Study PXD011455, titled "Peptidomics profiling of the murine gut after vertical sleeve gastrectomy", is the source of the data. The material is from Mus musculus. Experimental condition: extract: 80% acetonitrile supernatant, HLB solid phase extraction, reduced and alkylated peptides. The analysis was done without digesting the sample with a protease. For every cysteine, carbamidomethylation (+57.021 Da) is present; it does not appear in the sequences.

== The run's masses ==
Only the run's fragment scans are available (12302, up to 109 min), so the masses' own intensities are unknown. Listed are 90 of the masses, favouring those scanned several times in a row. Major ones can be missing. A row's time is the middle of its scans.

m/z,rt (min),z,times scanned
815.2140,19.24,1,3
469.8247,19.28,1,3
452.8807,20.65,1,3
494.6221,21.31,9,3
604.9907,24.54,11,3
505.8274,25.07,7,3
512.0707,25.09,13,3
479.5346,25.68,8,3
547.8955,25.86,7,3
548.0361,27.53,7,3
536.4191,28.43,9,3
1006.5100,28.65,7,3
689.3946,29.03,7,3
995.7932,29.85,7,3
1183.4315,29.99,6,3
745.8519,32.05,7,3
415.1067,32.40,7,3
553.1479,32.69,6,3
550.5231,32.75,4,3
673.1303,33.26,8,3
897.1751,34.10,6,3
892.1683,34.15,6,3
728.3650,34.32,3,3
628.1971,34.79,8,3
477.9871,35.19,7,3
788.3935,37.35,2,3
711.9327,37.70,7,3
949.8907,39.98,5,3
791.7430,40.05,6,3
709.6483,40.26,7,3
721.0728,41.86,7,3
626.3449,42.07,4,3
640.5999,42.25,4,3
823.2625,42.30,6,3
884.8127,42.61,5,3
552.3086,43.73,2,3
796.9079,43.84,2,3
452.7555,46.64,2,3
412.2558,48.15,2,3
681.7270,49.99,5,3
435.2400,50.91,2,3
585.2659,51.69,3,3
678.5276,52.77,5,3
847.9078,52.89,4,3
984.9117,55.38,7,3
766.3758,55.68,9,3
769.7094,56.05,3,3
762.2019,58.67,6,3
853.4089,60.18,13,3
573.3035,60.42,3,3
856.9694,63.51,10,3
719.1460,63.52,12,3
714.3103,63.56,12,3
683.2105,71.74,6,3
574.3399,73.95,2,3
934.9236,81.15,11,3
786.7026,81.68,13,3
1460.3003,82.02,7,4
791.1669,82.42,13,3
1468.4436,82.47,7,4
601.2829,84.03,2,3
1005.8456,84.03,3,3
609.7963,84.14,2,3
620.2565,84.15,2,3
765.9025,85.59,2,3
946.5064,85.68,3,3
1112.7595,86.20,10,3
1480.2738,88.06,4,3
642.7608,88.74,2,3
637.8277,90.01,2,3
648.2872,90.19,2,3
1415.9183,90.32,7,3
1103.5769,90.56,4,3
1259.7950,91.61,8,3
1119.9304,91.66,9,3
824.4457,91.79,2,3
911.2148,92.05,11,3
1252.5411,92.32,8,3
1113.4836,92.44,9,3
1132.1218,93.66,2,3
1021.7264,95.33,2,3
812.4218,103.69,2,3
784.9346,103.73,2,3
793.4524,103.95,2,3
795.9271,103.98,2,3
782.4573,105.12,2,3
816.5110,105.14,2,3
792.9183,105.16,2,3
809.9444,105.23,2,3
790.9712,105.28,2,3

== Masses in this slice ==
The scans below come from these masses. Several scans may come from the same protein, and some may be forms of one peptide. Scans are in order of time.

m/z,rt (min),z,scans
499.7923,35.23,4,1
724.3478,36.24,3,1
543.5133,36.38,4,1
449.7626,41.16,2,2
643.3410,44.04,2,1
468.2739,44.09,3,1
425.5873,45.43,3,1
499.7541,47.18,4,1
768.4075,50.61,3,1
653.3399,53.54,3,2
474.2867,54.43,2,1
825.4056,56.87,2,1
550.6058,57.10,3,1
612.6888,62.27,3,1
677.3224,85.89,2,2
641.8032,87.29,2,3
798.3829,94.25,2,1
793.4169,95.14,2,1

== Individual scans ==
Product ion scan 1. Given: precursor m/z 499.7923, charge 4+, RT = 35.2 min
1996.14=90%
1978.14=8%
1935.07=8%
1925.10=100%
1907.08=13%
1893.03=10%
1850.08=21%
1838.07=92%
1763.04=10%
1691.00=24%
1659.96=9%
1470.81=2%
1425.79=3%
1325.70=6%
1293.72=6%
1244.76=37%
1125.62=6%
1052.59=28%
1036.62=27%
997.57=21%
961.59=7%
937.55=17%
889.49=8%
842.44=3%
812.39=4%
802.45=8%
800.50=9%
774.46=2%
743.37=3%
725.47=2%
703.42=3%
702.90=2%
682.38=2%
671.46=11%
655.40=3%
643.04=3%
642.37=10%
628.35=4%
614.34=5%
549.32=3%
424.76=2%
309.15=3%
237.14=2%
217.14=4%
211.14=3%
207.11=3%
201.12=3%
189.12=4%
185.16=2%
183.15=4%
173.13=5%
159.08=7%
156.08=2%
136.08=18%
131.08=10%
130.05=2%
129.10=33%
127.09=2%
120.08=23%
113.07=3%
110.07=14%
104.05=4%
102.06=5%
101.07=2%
Fragment annotation: y2 at 189.12; y7 at 800.50; y8 at 937.55; y9 at 1036.62; y12 at 1293.72; y15 at 1691.00; y16 at 1838.07; y17 at 1925.10; y17^3 at 642.37; b2 at 159.08; b6 at 703.42; b7 at 774.46; b12 at 1325.70; y13-17^2 at 702.90; y17-18 at 1907.08; a2 at 131.08; precursor at 1996.14; internal-VH at 237.14; imm. E at 102.06; imm. H at 110.07; imm. F at 120.08
Peptide call: ASFIRKAADVHEVRKVLG (prob. 99%)

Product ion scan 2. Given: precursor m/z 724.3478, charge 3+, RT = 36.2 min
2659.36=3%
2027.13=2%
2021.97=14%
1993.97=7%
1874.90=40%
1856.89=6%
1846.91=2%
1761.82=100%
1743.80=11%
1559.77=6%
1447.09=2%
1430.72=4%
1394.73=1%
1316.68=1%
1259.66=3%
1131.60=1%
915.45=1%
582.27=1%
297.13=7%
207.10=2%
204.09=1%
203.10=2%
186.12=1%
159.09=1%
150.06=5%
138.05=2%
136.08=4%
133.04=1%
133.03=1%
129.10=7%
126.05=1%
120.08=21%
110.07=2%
Fragment annotation: y1 at 150.06; y2 at 297.13; b9 at 1131.60; b10 at 1259.66; b11 at 1316.68; b12 at 1430.72; b13 at 1559.77; b15 at 1761.82; b16 at 1874.90; b17 at 2021.97; b15-18 at 1743.80; b16-18 at 1856.89; a16 at 1846.91; a17 at 1993.97; imm. H at 110.07; imm. F at 120.08
Peptide call: ERPVQHREVQGNESDLFM (prob. 90%)

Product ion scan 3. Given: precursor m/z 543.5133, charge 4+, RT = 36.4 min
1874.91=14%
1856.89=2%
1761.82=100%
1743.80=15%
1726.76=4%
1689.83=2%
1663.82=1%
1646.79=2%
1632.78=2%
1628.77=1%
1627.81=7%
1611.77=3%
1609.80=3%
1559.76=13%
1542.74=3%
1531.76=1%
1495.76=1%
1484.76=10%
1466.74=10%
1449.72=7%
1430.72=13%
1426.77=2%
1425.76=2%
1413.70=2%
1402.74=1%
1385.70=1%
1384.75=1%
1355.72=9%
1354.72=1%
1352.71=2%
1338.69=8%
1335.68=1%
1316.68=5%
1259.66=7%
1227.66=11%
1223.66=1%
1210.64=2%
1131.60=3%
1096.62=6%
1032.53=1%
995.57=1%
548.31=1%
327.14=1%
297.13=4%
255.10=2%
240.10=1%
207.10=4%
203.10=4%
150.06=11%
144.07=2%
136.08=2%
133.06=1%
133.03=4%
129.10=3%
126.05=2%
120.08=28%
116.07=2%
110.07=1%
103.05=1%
The same neutral mass as scan 2, in a different charge state and at about the same time. Shared peaks include scan 2's b10, b11, b12, b13, b15, b16, y1 and y2.
Fragment annotation: y1 at 150.06; y2 at 297.13; b8 at 1032.53; b9 at 1131.60; b10 at 1259.66; b11 at 1316.68; b12 at 1430.72; b13 at 1559.76; b14 at 1646.79; b15 at 1761.82; b16 at 1874.91; b12-17 at 1413.70; b13-17 at 1542.74; b15-18 at 1743.80; b16-18 at 1856.89; imm. H at 110.07; imm. F at 120.08
Peptide call: ERPVQHREVQGNESDLFM (prob. 99%)

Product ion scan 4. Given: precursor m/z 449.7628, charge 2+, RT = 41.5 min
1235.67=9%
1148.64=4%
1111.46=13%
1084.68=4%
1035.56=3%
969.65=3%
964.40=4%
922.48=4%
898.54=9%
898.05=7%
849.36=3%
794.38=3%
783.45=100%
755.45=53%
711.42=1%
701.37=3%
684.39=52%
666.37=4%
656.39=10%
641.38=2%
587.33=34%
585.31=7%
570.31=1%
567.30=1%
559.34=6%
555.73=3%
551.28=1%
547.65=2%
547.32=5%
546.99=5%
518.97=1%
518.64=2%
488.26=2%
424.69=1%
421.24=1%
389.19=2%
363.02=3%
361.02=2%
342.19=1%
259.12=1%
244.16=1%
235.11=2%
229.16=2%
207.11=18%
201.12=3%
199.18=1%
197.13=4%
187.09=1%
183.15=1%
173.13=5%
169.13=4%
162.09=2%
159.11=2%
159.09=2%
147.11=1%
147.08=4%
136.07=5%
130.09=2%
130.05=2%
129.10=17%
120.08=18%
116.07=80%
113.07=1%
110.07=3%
Fragment annotation: y1 at 116.07; b3 at 389.19; b4 at 488.26; b5 at 587.33; b6 at 684.39; b7 at 783.45; y2-18 at 197.13; b5-17 at 570.31; b6-18 at 666.37; a5 at 559.34; a6 at 656.39; a7 at 755.45
Peptide call: TMRVVPVP (prob. 85%)

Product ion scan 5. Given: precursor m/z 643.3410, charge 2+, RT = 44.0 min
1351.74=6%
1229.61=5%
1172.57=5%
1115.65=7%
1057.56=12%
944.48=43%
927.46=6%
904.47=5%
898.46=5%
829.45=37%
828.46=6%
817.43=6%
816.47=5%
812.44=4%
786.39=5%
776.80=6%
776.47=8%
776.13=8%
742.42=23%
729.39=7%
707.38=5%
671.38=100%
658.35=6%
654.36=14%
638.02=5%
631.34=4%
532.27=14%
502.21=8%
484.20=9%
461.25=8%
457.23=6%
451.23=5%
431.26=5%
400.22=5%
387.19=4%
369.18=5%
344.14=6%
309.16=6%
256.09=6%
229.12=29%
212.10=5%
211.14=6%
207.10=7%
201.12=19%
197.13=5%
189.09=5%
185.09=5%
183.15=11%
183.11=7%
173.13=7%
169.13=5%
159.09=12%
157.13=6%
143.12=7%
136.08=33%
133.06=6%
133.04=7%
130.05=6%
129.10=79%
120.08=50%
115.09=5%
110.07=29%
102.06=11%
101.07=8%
Fragment annotation: y1 at 133.06; y4 at 461.25; y6 at 671.38; y7 at 742.42; y8 at 829.45; y9 at 944.48; y10 at 1057.56; b2 at 229.12; b4 at 457.23; y6-17 at 654.36; y9-17 at 927.46; a2 at 201.12; internal-DID at 344.14; internal-IDSA at 387.19
Peptide call: LDIDSAPITARN (prob. 99%)

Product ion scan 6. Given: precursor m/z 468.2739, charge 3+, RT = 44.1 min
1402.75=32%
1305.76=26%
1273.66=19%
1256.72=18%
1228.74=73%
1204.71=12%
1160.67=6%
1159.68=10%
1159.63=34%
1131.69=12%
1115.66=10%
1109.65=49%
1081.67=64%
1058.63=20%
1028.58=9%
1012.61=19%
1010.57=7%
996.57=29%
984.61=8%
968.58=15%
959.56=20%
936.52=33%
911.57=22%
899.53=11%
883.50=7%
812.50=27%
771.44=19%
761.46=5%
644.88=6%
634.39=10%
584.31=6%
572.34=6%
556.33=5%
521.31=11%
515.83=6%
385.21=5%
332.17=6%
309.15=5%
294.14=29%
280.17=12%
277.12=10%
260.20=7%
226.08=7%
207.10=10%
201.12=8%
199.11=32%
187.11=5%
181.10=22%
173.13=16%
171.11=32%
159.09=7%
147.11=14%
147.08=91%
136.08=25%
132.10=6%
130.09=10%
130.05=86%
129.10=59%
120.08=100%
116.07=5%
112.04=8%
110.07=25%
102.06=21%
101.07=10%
Fragment annotation: y1 at 147.08; y2 at 294.14; y10 at 1204.71; y11 at 1305.76; b2 at 199.11; b4 at 385.21; b8 at 883.50; b9 at 996.57; b10 at 1109.65; b11 at 1256.72; y1-17 at 130.05; y2-17 at 277.12; y11-17^2 at 644.88; b2-18 at 181.10; b3-18 at 280.17; a2 at 171.11; a10 at 1081.67; a11 at 1228.74; internal-TV-28 at 173.13; internal-VS at 187.11; internal-TV at 201.12; imm. Q at 101.07; imm. F at 120.08
Peptide call: PTVSVKRDLLFQ (prob. 99%)

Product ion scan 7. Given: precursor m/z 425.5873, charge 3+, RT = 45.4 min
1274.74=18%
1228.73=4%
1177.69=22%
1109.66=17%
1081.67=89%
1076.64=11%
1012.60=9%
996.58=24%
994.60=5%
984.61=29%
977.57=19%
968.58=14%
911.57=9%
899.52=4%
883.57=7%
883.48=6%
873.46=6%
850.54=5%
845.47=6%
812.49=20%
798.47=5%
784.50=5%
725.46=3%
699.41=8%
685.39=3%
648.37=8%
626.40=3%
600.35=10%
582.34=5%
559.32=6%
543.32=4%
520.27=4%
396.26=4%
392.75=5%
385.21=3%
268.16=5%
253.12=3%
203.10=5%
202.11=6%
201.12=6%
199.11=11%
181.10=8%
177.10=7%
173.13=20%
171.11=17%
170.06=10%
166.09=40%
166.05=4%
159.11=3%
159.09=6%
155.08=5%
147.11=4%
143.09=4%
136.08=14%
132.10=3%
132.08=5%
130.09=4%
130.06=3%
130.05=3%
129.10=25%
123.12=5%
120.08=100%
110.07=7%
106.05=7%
Compared with scan 6, the neutral mass is about 128.06 Da lighter. Recurring here: that scan's b2, b4, b9 and b10. Shifted by that mass: that scan's y2 to 166.09 (y1 here), y10 to 1076.64 (y9 here), y11 to 1177.69 (y10 here).
Fragment annotation: y1 at 166.09; y8 at 977.57; y9 at 1076.64; y10 at 1177.69; b2 at 199.11; b4 at 385.21; b9 at 996.58; b10 at 1109.66; b2-18 at 181.10; a2 at 171.11; a9 at 968.58; a10 at 1081.67; precursor at 1274.74; imm. F at 120.08
Peptide call: PTVSVKRDLLF (prob. 99%)

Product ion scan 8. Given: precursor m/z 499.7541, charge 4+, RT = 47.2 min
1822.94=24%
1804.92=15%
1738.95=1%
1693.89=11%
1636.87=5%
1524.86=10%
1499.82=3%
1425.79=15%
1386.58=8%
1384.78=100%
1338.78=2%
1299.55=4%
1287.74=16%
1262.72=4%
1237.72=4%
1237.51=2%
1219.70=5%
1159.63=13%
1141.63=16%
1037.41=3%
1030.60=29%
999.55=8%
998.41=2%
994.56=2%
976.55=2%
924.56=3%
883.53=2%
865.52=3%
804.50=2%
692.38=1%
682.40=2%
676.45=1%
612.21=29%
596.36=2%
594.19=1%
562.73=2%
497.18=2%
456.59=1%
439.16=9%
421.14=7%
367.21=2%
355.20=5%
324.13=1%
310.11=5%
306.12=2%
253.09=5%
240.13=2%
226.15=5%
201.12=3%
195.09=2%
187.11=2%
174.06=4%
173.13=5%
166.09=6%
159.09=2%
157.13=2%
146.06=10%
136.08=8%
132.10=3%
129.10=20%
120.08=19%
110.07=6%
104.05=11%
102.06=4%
Fragment annotation: y1 at 166.09; y5 at 676.45; y5^3 at 226.15; y6 at 804.50; y8 at 1030.60; y10 at 1287.74; y11 at 1384.78; y12 at 1499.82; y13 at 1636.87; y14 at 1693.89; y15 at 1822.94; b1 at 174.06; b4 at 497.18; b5 at 612.21; y9-18 at 1141.63; y15-18 at 1804.92; b5-18 at 594.19; a1 at 146.06; internal-GH at 195.09; internal-HD at 253.09; internal-EGH-18 at 306.12; internal-GHD at 310.11; internal-EGH at 324.13; internal-PKE at 355.20; internal-EGHD at 439.16; imm. E at 102.06; imm. M at 104.05; imm. H at 110.07; imm. F at 120.08
Peptide call: (+42.01)-MEGHDPKEPEQLRKLF (prob. 99%)

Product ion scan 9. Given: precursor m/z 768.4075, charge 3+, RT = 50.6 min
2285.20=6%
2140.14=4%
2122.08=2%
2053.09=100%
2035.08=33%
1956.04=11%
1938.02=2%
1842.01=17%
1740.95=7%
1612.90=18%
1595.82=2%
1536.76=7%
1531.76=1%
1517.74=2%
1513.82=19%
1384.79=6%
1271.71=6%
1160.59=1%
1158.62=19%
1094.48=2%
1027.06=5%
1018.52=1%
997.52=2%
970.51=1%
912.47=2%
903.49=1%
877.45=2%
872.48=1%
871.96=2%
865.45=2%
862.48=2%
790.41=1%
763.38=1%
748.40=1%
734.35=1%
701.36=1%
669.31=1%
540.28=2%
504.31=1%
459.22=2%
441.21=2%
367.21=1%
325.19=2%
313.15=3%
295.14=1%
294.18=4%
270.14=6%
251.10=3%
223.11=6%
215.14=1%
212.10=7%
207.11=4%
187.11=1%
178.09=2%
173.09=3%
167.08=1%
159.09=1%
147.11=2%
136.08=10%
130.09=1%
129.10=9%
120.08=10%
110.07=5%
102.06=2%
Fragment annotation: y1 at 147.11; y2 at 294.18; y4 at 504.31; y10 at 1158.62; y11 at 1271.71; y12 at 1384.79; y13 at 1513.82; y14 at 1612.90; y15 at 1740.95; y16 at 1842.01; y17 at 1956.04; y18 at 2053.09; y18^2 at 1027.06; y19 at 2140.14; b2 at 251.10; y1-18 at 129.10; y1-17 at 130.09; y15-17^2 at 862.48; y17-18 at 1938.02; y18-18 at 2035.08; a2 at 223.11; internal-PN at 212.10; internal-PNT-18 at 295.14; internal-PNT at 313.15; internal-PNTQ at 441.21; internal-PNTQV at 540.28; internal-PNTQVE at 669.31; imm. E at 102.06; imm. F at 120.08; imm. Y at 136.08
Peptide call: YSPNTQVEILPQGRESPIFK (prob. 99%)

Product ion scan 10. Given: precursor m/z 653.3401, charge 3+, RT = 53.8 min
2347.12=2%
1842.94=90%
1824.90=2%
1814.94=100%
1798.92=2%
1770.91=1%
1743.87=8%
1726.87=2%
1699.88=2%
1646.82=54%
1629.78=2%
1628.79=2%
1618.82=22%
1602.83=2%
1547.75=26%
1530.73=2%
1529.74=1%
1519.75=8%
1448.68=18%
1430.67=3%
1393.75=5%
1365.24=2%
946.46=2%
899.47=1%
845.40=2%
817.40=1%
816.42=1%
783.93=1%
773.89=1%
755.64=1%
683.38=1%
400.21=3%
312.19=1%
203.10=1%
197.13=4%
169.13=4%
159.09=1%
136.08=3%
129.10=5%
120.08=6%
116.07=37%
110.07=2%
Relative to scan 4, this peptide measures about 1059.49 Da heavier. Shared peaks include scan 4's y1. Moved by the same mass: that scan's b3 to 1448.68 (b13 here), b4 to 1547.75 (b14 here), b5 to 1646.82 (b15 here), b6 to 1743.87 (b16 here), b7 to 1842.94 (b17 here).
Fragment annotation: y1 at 116.07; y3 at 312.19; b3 at 400.21; b8 at 845.40; b9 at 946.46; b13 at 1448.68; b14 at 1547.75; b15 at 1646.82; b16 at 1743.87; b17 at 1842.94; y2-18 at 197.13; b13-18 at 1430.67; b14-18 at 1529.74; b14-17 at 1530.73; b15-18 at 1628.79; b15-17 at 1629.78; a8 at 817.40; a14 at 1519.75; a15 at 1618.82; a17 at 1814.94; imm. F at 120.08; imm. W at 159.09
Peptide call: GWRPGSGFTNTMRVVPVP (prob. 90%)

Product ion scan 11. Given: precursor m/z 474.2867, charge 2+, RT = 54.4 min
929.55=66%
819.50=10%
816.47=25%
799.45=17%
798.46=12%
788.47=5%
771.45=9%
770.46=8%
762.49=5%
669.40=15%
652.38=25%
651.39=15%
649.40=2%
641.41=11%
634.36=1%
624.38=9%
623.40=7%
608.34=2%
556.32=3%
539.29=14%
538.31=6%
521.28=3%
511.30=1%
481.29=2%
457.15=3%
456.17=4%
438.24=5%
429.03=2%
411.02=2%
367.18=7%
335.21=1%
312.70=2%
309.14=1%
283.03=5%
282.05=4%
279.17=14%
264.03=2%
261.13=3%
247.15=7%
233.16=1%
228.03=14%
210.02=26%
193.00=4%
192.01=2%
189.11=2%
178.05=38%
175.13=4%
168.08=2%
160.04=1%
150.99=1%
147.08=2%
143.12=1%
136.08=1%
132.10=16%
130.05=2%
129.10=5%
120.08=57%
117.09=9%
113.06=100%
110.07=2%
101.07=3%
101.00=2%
Fragment annotation: y1 at 132.10; y2 at 279.17; y5 at 649.40; y6 at 762.49; y7 at 819.50; b5 at 556.32; b6 at 669.40; b6^2 at 335.21; b7 at 816.47; b2-18 at 168.08; b4-17 at 438.24; b5-18 at 538.31; b5-17 at 539.29; b6-18 at 651.39; b6-17 at 652.38; b7-18 at 798.46; b7-17 at 799.45; a1 at 101.07; a6 at 641.41; a7 at 788.47; imm. F at 120.08
Peptide call: QGLRTLFL (prob. 98%)

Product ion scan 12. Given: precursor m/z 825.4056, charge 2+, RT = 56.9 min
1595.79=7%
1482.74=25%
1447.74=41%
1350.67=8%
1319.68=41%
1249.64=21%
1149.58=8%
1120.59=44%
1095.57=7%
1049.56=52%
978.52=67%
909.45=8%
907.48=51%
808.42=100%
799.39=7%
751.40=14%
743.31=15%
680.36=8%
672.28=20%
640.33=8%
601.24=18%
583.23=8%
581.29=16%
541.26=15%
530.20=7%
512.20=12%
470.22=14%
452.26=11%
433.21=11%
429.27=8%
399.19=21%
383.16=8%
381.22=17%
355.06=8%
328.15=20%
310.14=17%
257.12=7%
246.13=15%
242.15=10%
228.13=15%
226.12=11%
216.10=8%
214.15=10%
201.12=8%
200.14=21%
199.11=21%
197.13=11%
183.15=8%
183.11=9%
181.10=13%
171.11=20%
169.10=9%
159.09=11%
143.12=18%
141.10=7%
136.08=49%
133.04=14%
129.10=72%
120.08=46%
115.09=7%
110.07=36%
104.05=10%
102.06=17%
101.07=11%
Fragment annotation: y3 at 381.22; y4 at 452.26; y5 at 581.29; y6 at 680.36; y7 at 751.40; y8 at 808.42; y9 at 907.48; y10 at 978.52; y11 at 1049.56; y12 at 1120.59; y13 at 1249.64; y14 at 1350.67; y15 at 1447.74; b5 at 530.20; b6 at 601.24; b7 at 672.28; b8 at 743.31; y1-18 at 129.10; b4-18 at 383.16; b5-18 at 512.20; b6-18 at 583.23; internal-AV-28 at 143.12; internal-AV at 171.11; internal-PT-18 at 181.10; internal-PT at 199.11; internal-AVG at 228.13; internal-AAV at 242.15; internal-PTE-18 at 310.14; internal-PTE at 328.15; internal-PTEA at 399.19; internal-PTEAA at 470.22; internal-PTEAAA at 541.26; imm. E at 102.06; imm. F at 120.08
Peptide call: SDPTEAAAVGAVEASFK (prob. 99%)

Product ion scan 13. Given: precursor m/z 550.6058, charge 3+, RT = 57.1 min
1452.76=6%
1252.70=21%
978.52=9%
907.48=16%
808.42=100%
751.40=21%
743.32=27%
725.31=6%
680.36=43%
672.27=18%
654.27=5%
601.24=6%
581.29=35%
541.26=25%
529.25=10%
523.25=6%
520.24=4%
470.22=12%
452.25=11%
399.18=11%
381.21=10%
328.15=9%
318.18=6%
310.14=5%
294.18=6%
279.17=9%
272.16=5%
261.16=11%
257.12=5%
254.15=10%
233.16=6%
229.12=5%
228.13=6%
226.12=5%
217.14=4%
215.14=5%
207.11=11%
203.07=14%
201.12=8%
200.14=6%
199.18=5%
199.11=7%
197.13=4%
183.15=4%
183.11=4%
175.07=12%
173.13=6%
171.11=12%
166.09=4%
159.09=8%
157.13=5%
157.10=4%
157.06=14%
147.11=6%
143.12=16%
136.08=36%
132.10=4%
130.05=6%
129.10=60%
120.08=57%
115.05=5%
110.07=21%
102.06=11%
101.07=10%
Same neutral mass as scan 12, at another charge and at about the same time. The peaks in common include that scan's y3, y4, y5, y6, y7, y8, y9 and y10.
Fragment annotation: y1 at 147.11; y2 at 294.18; y3 at 381.21; y4 at 452.25; y5 at 581.29; y6 at 680.36; y7 at 751.40; y8 at 808.42; y9 at 907.48; y10 at 978.52; b2 at 203.07; b6 at 601.24; b7 at 672.27; b8 at 743.32; y1-18 at 129.10; b7-18 at 654.27; b8-18 at 725.31; a2 at 175.07; internal-AV-28 at 143.12; internal-VG at 157.10; internal-AV at 171.11; internal-PT at 199.11; internal-VE-28 at 201.12; internal-AVG at 228.13; internal-VE at 229.12; internal-PTE-18 at 310.14; internal-PTE at 328.15; internal-PTEA at 399.18; internal-PTEAA at 470.22; internal-PTEAAA at 541.26; imm. E at 102.06; imm. F at 120.08
Peptide call: SDPTEAAAVGAVEASFK (prob. 99%)

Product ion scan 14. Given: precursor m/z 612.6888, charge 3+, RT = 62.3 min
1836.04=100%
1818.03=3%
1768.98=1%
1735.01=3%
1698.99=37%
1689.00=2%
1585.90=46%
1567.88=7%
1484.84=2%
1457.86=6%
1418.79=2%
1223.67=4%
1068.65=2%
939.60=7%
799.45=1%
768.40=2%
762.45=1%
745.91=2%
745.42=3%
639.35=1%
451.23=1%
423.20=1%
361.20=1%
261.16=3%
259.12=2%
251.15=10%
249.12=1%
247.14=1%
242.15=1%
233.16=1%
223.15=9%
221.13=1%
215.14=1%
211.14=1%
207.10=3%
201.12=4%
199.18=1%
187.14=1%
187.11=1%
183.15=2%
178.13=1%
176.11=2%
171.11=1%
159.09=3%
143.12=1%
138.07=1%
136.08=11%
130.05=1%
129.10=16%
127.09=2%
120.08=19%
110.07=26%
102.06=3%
Fragment annotation: y8 at 939.60; y9 at 1068.65; y13 at 1585.90; y14 at 1698.99; b2 at 251.15; b6 at 768.40; y1-18 at 102.06; y2-18 at 215.14; y13-18 at 1567.88; b3-18 at 361.20; b11-17 at 1418.79; b12-17^2 at 745.42; a2 at 223.15; precursor at 1836.04; internal-PI-28 at 183.15; internal-PI at 211.14; internal-LF-28 at 233.16; internal-LQ at 242.15; internal-LF at 261.16; imm. H at 110.07; imm. F at 120.08
Peptide call: HLQLFEELRRLAPIT (prob. 90%)

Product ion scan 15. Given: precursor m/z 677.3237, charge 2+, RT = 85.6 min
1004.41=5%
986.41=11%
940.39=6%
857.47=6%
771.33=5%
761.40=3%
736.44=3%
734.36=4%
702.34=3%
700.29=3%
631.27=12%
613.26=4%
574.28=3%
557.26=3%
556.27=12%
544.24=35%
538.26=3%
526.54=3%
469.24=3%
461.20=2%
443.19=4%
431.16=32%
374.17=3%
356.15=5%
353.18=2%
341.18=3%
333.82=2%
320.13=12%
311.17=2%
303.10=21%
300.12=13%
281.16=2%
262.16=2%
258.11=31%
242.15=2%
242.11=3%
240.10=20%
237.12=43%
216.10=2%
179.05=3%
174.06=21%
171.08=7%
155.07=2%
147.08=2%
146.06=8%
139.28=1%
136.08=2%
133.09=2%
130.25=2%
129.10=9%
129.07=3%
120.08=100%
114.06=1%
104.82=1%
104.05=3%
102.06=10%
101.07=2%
Fragment annotation: y2 at 237.12; b1 at 174.06; b2 at 303.10; b3 at 431.16; b4 at 544.24; b5 at 631.27; b5-18 at 613.26; b6-18 at 700.29; b7-18 at 771.33; a1 at 146.06; internal-NT at 216.10; internal-EQ-18 at 240.10; internal-QL at 242.15; internal-EQ at 258.11; internal-SANT at 374.17; imm. Q at 101.07; imm. E at 102.06; imm. M at 104.05; imm. F at 120.08
Peptide call: (+42.01)-MEQLSSANTLFA (prob. 99%)

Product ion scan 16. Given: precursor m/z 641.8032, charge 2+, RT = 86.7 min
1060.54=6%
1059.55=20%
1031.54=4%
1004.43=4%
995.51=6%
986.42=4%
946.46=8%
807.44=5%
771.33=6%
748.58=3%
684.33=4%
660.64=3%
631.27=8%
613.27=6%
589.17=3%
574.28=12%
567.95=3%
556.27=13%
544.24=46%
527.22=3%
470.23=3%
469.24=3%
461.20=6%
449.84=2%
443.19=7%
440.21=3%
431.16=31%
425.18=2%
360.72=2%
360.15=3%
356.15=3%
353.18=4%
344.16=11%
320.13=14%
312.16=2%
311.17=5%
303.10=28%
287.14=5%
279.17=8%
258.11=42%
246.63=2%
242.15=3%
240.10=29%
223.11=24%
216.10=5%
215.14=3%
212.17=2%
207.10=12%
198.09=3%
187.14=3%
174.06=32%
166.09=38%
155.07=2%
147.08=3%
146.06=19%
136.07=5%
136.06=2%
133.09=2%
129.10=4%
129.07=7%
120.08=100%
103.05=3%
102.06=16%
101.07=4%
Relative to scan 15, the neutral mass is about 71.04 Da lighter. Recurring here: scan 15's b1, b2, b3, b4 and b5. Moved by the same mass: scan 15's y2 to 166.09 (y1 here).
Fragment annotation: y1 at 166.09; y2 at 279.17; b1 at 174.06; b2 at 303.10; b3 at 431.16; b4 at 544.24; b5 at 631.27; b9 at 1004.43; b4-17 at 527.22; b5-18 at 613.27; b7-18 at 771.33; b9-18 at 986.42; a1 at 146.06; internal-TL-28 at 187.14; internal-NT-18 at 198.09; internal-TL at 215.14; internal-NT at 216.10; internal-EQ-18 at 240.10; internal-QL at 242.15; internal-EQ at 258.11; internal-SSAN at 360.15; imm. Q at 101.07; imm. E at 102.06; imm. F at 120.08
Peptide call: (+42.01)-MEQLSSANTLF (prob. 99%)

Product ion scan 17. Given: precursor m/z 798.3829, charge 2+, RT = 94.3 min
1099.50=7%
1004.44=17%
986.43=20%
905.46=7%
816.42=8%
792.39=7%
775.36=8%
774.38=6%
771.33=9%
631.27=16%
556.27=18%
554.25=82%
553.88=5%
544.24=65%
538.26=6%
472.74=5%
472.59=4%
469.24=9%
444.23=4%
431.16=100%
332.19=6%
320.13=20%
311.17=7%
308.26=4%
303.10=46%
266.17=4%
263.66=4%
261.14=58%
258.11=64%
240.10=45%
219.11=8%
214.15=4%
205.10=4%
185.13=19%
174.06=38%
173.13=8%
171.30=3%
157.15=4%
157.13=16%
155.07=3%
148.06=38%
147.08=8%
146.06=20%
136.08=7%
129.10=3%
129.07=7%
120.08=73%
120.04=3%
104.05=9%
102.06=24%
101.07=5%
Against scan 15, the neutral mass is about 242.12 Da heavier. Shared peaks include that scan's b1, b2, b3, b4 and b5.
Fragment annotation: y1 at 148.06; y2 at 261.14; b1 at 174.06; b2 at 303.10; b3 at 431.16; b4 at 544.24; b5 at 631.27; b9 at 1004.44; b7-18 at 771.33; b9-18 at 986.43; b10-18 at 1099.50; a1 at 146.06; internal-AL-28 at 157.13; internal-AL at 185.13; internal-FA at 219.11; internal-EQ-18 at 240.10; internal-EQ at 258.11; imm. Q at 101.07; imm. E at 102.06; imm. M at 104.05; imm. F at 120.08
Peptide call: (+42.01)-MEQLSSANTLFALE (prob. 99%)

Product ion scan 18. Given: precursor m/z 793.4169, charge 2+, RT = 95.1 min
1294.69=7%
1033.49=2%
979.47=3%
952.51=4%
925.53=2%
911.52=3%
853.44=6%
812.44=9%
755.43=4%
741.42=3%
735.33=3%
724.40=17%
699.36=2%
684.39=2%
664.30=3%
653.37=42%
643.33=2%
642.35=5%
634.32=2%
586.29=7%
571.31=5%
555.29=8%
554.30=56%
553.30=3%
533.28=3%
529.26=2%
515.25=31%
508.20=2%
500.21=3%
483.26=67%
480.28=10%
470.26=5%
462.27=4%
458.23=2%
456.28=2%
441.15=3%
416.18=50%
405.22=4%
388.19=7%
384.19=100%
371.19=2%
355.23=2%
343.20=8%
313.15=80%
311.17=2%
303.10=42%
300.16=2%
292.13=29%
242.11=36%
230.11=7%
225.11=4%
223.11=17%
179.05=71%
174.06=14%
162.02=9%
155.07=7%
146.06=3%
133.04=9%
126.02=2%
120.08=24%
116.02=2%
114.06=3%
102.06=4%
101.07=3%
Fragment annotation: y1 at 179.05; y2 at 292.13; y3 at 405.22; y4 at 533.28; y5 at 634.32; b1 at 114.06; b2 at 242.11; b3 at 313.15; b4 at 384.19; b5 at 483.26; b6 at 554.30; b7 at 653.37; b8 at 724.40; b9 at 853.44; b10 at 952.51; b13 at 1294.69; internal-TQ at 230.11; internal-VAE at 300.16; internal-TQL at 343.20; internal-QLL at 355.23; internal-AVAE at 371.19; internal-TQLL at 456.28; internal-EVTQ at 458.23; imm. Q at 101.07; imm. E at 102.06; imm. C(cam) at 133.04
Peptide call: (+42.01)-AQAAVAVAEVTQLLC (prob. 99%)

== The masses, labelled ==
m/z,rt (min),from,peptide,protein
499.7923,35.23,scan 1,ASFIRKAADVHEVRKVLG,Pkm
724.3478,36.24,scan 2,ERPVQHREVQGNESDLFM,Capg
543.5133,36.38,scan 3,ERPVQHREVQGNESDLFM,Capg
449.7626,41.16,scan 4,TMRVVPVP,Pkm
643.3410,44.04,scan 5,LDIDSAPITARN,Pkm
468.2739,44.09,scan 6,PTVSVKRDLLFQ,Farsb
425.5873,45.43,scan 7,PTVSVKRDLLF,Farsb
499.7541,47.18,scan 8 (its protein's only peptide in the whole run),(+42.01)-MEGHDPKEPEQLRKLF,a variant or close relative of Hnrnpa3 (rests on one peptide)
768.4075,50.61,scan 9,YSPNTQVEILPQGRESPIFK,Capg
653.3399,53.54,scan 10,GWRPGSGFTNTMRVVPVP,Pkm
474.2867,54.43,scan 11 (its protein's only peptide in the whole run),QGLRTLFL,Ambp (rests on one peptide)
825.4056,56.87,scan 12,SDPTEAAAVGAVEASFK,Pkm
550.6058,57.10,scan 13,SDPTEAAAVGAVEASFK,Pkm
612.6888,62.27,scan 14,HLQLFEELRRLAPIT,Pkm
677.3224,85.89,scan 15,(+42.01)-MEQLSSANTLFA,Serpinb1a
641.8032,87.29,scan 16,(+42.01)-MEQLSSANTLF,Serpinb1a (or a close relative)
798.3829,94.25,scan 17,(+42.01)-MEQLSSANTLFALE,Serpinb1a
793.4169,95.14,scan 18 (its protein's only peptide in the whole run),(+42.01)-AQAAVAVAEVTQLLC,Parp12 (rests on one peptide)

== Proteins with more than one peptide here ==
- Scans 1, 4, 5, 10, 12, 13 and 14: 6 peptides of Pyruvate kinase PKM (Pkm, P52480). These scans cover residues 33-44, 242-259, 391-422 and 514-531 of its 531 residues.
- Scans 2, 3 and 9: 2 peptides of Macrophage-capping protein (Capg, P24452). These scans cover residues 90-107 and 326-345 of its 352 residues.
- Scans 6 and 7: 2 peptides of Phenylalanine--tRNA ligase beta subunit (Farsb, Q9WUA2). These scans cover residues 2-13 of its 589 residues.
- Scans 15, 16 and 17: 3 peptides of Leukocyte elastase inhibitor A (Serpinb1a, Q9D154). These scans cover residues 1-14 of its 379 residues. 1 of the peptides could also come from a close relative.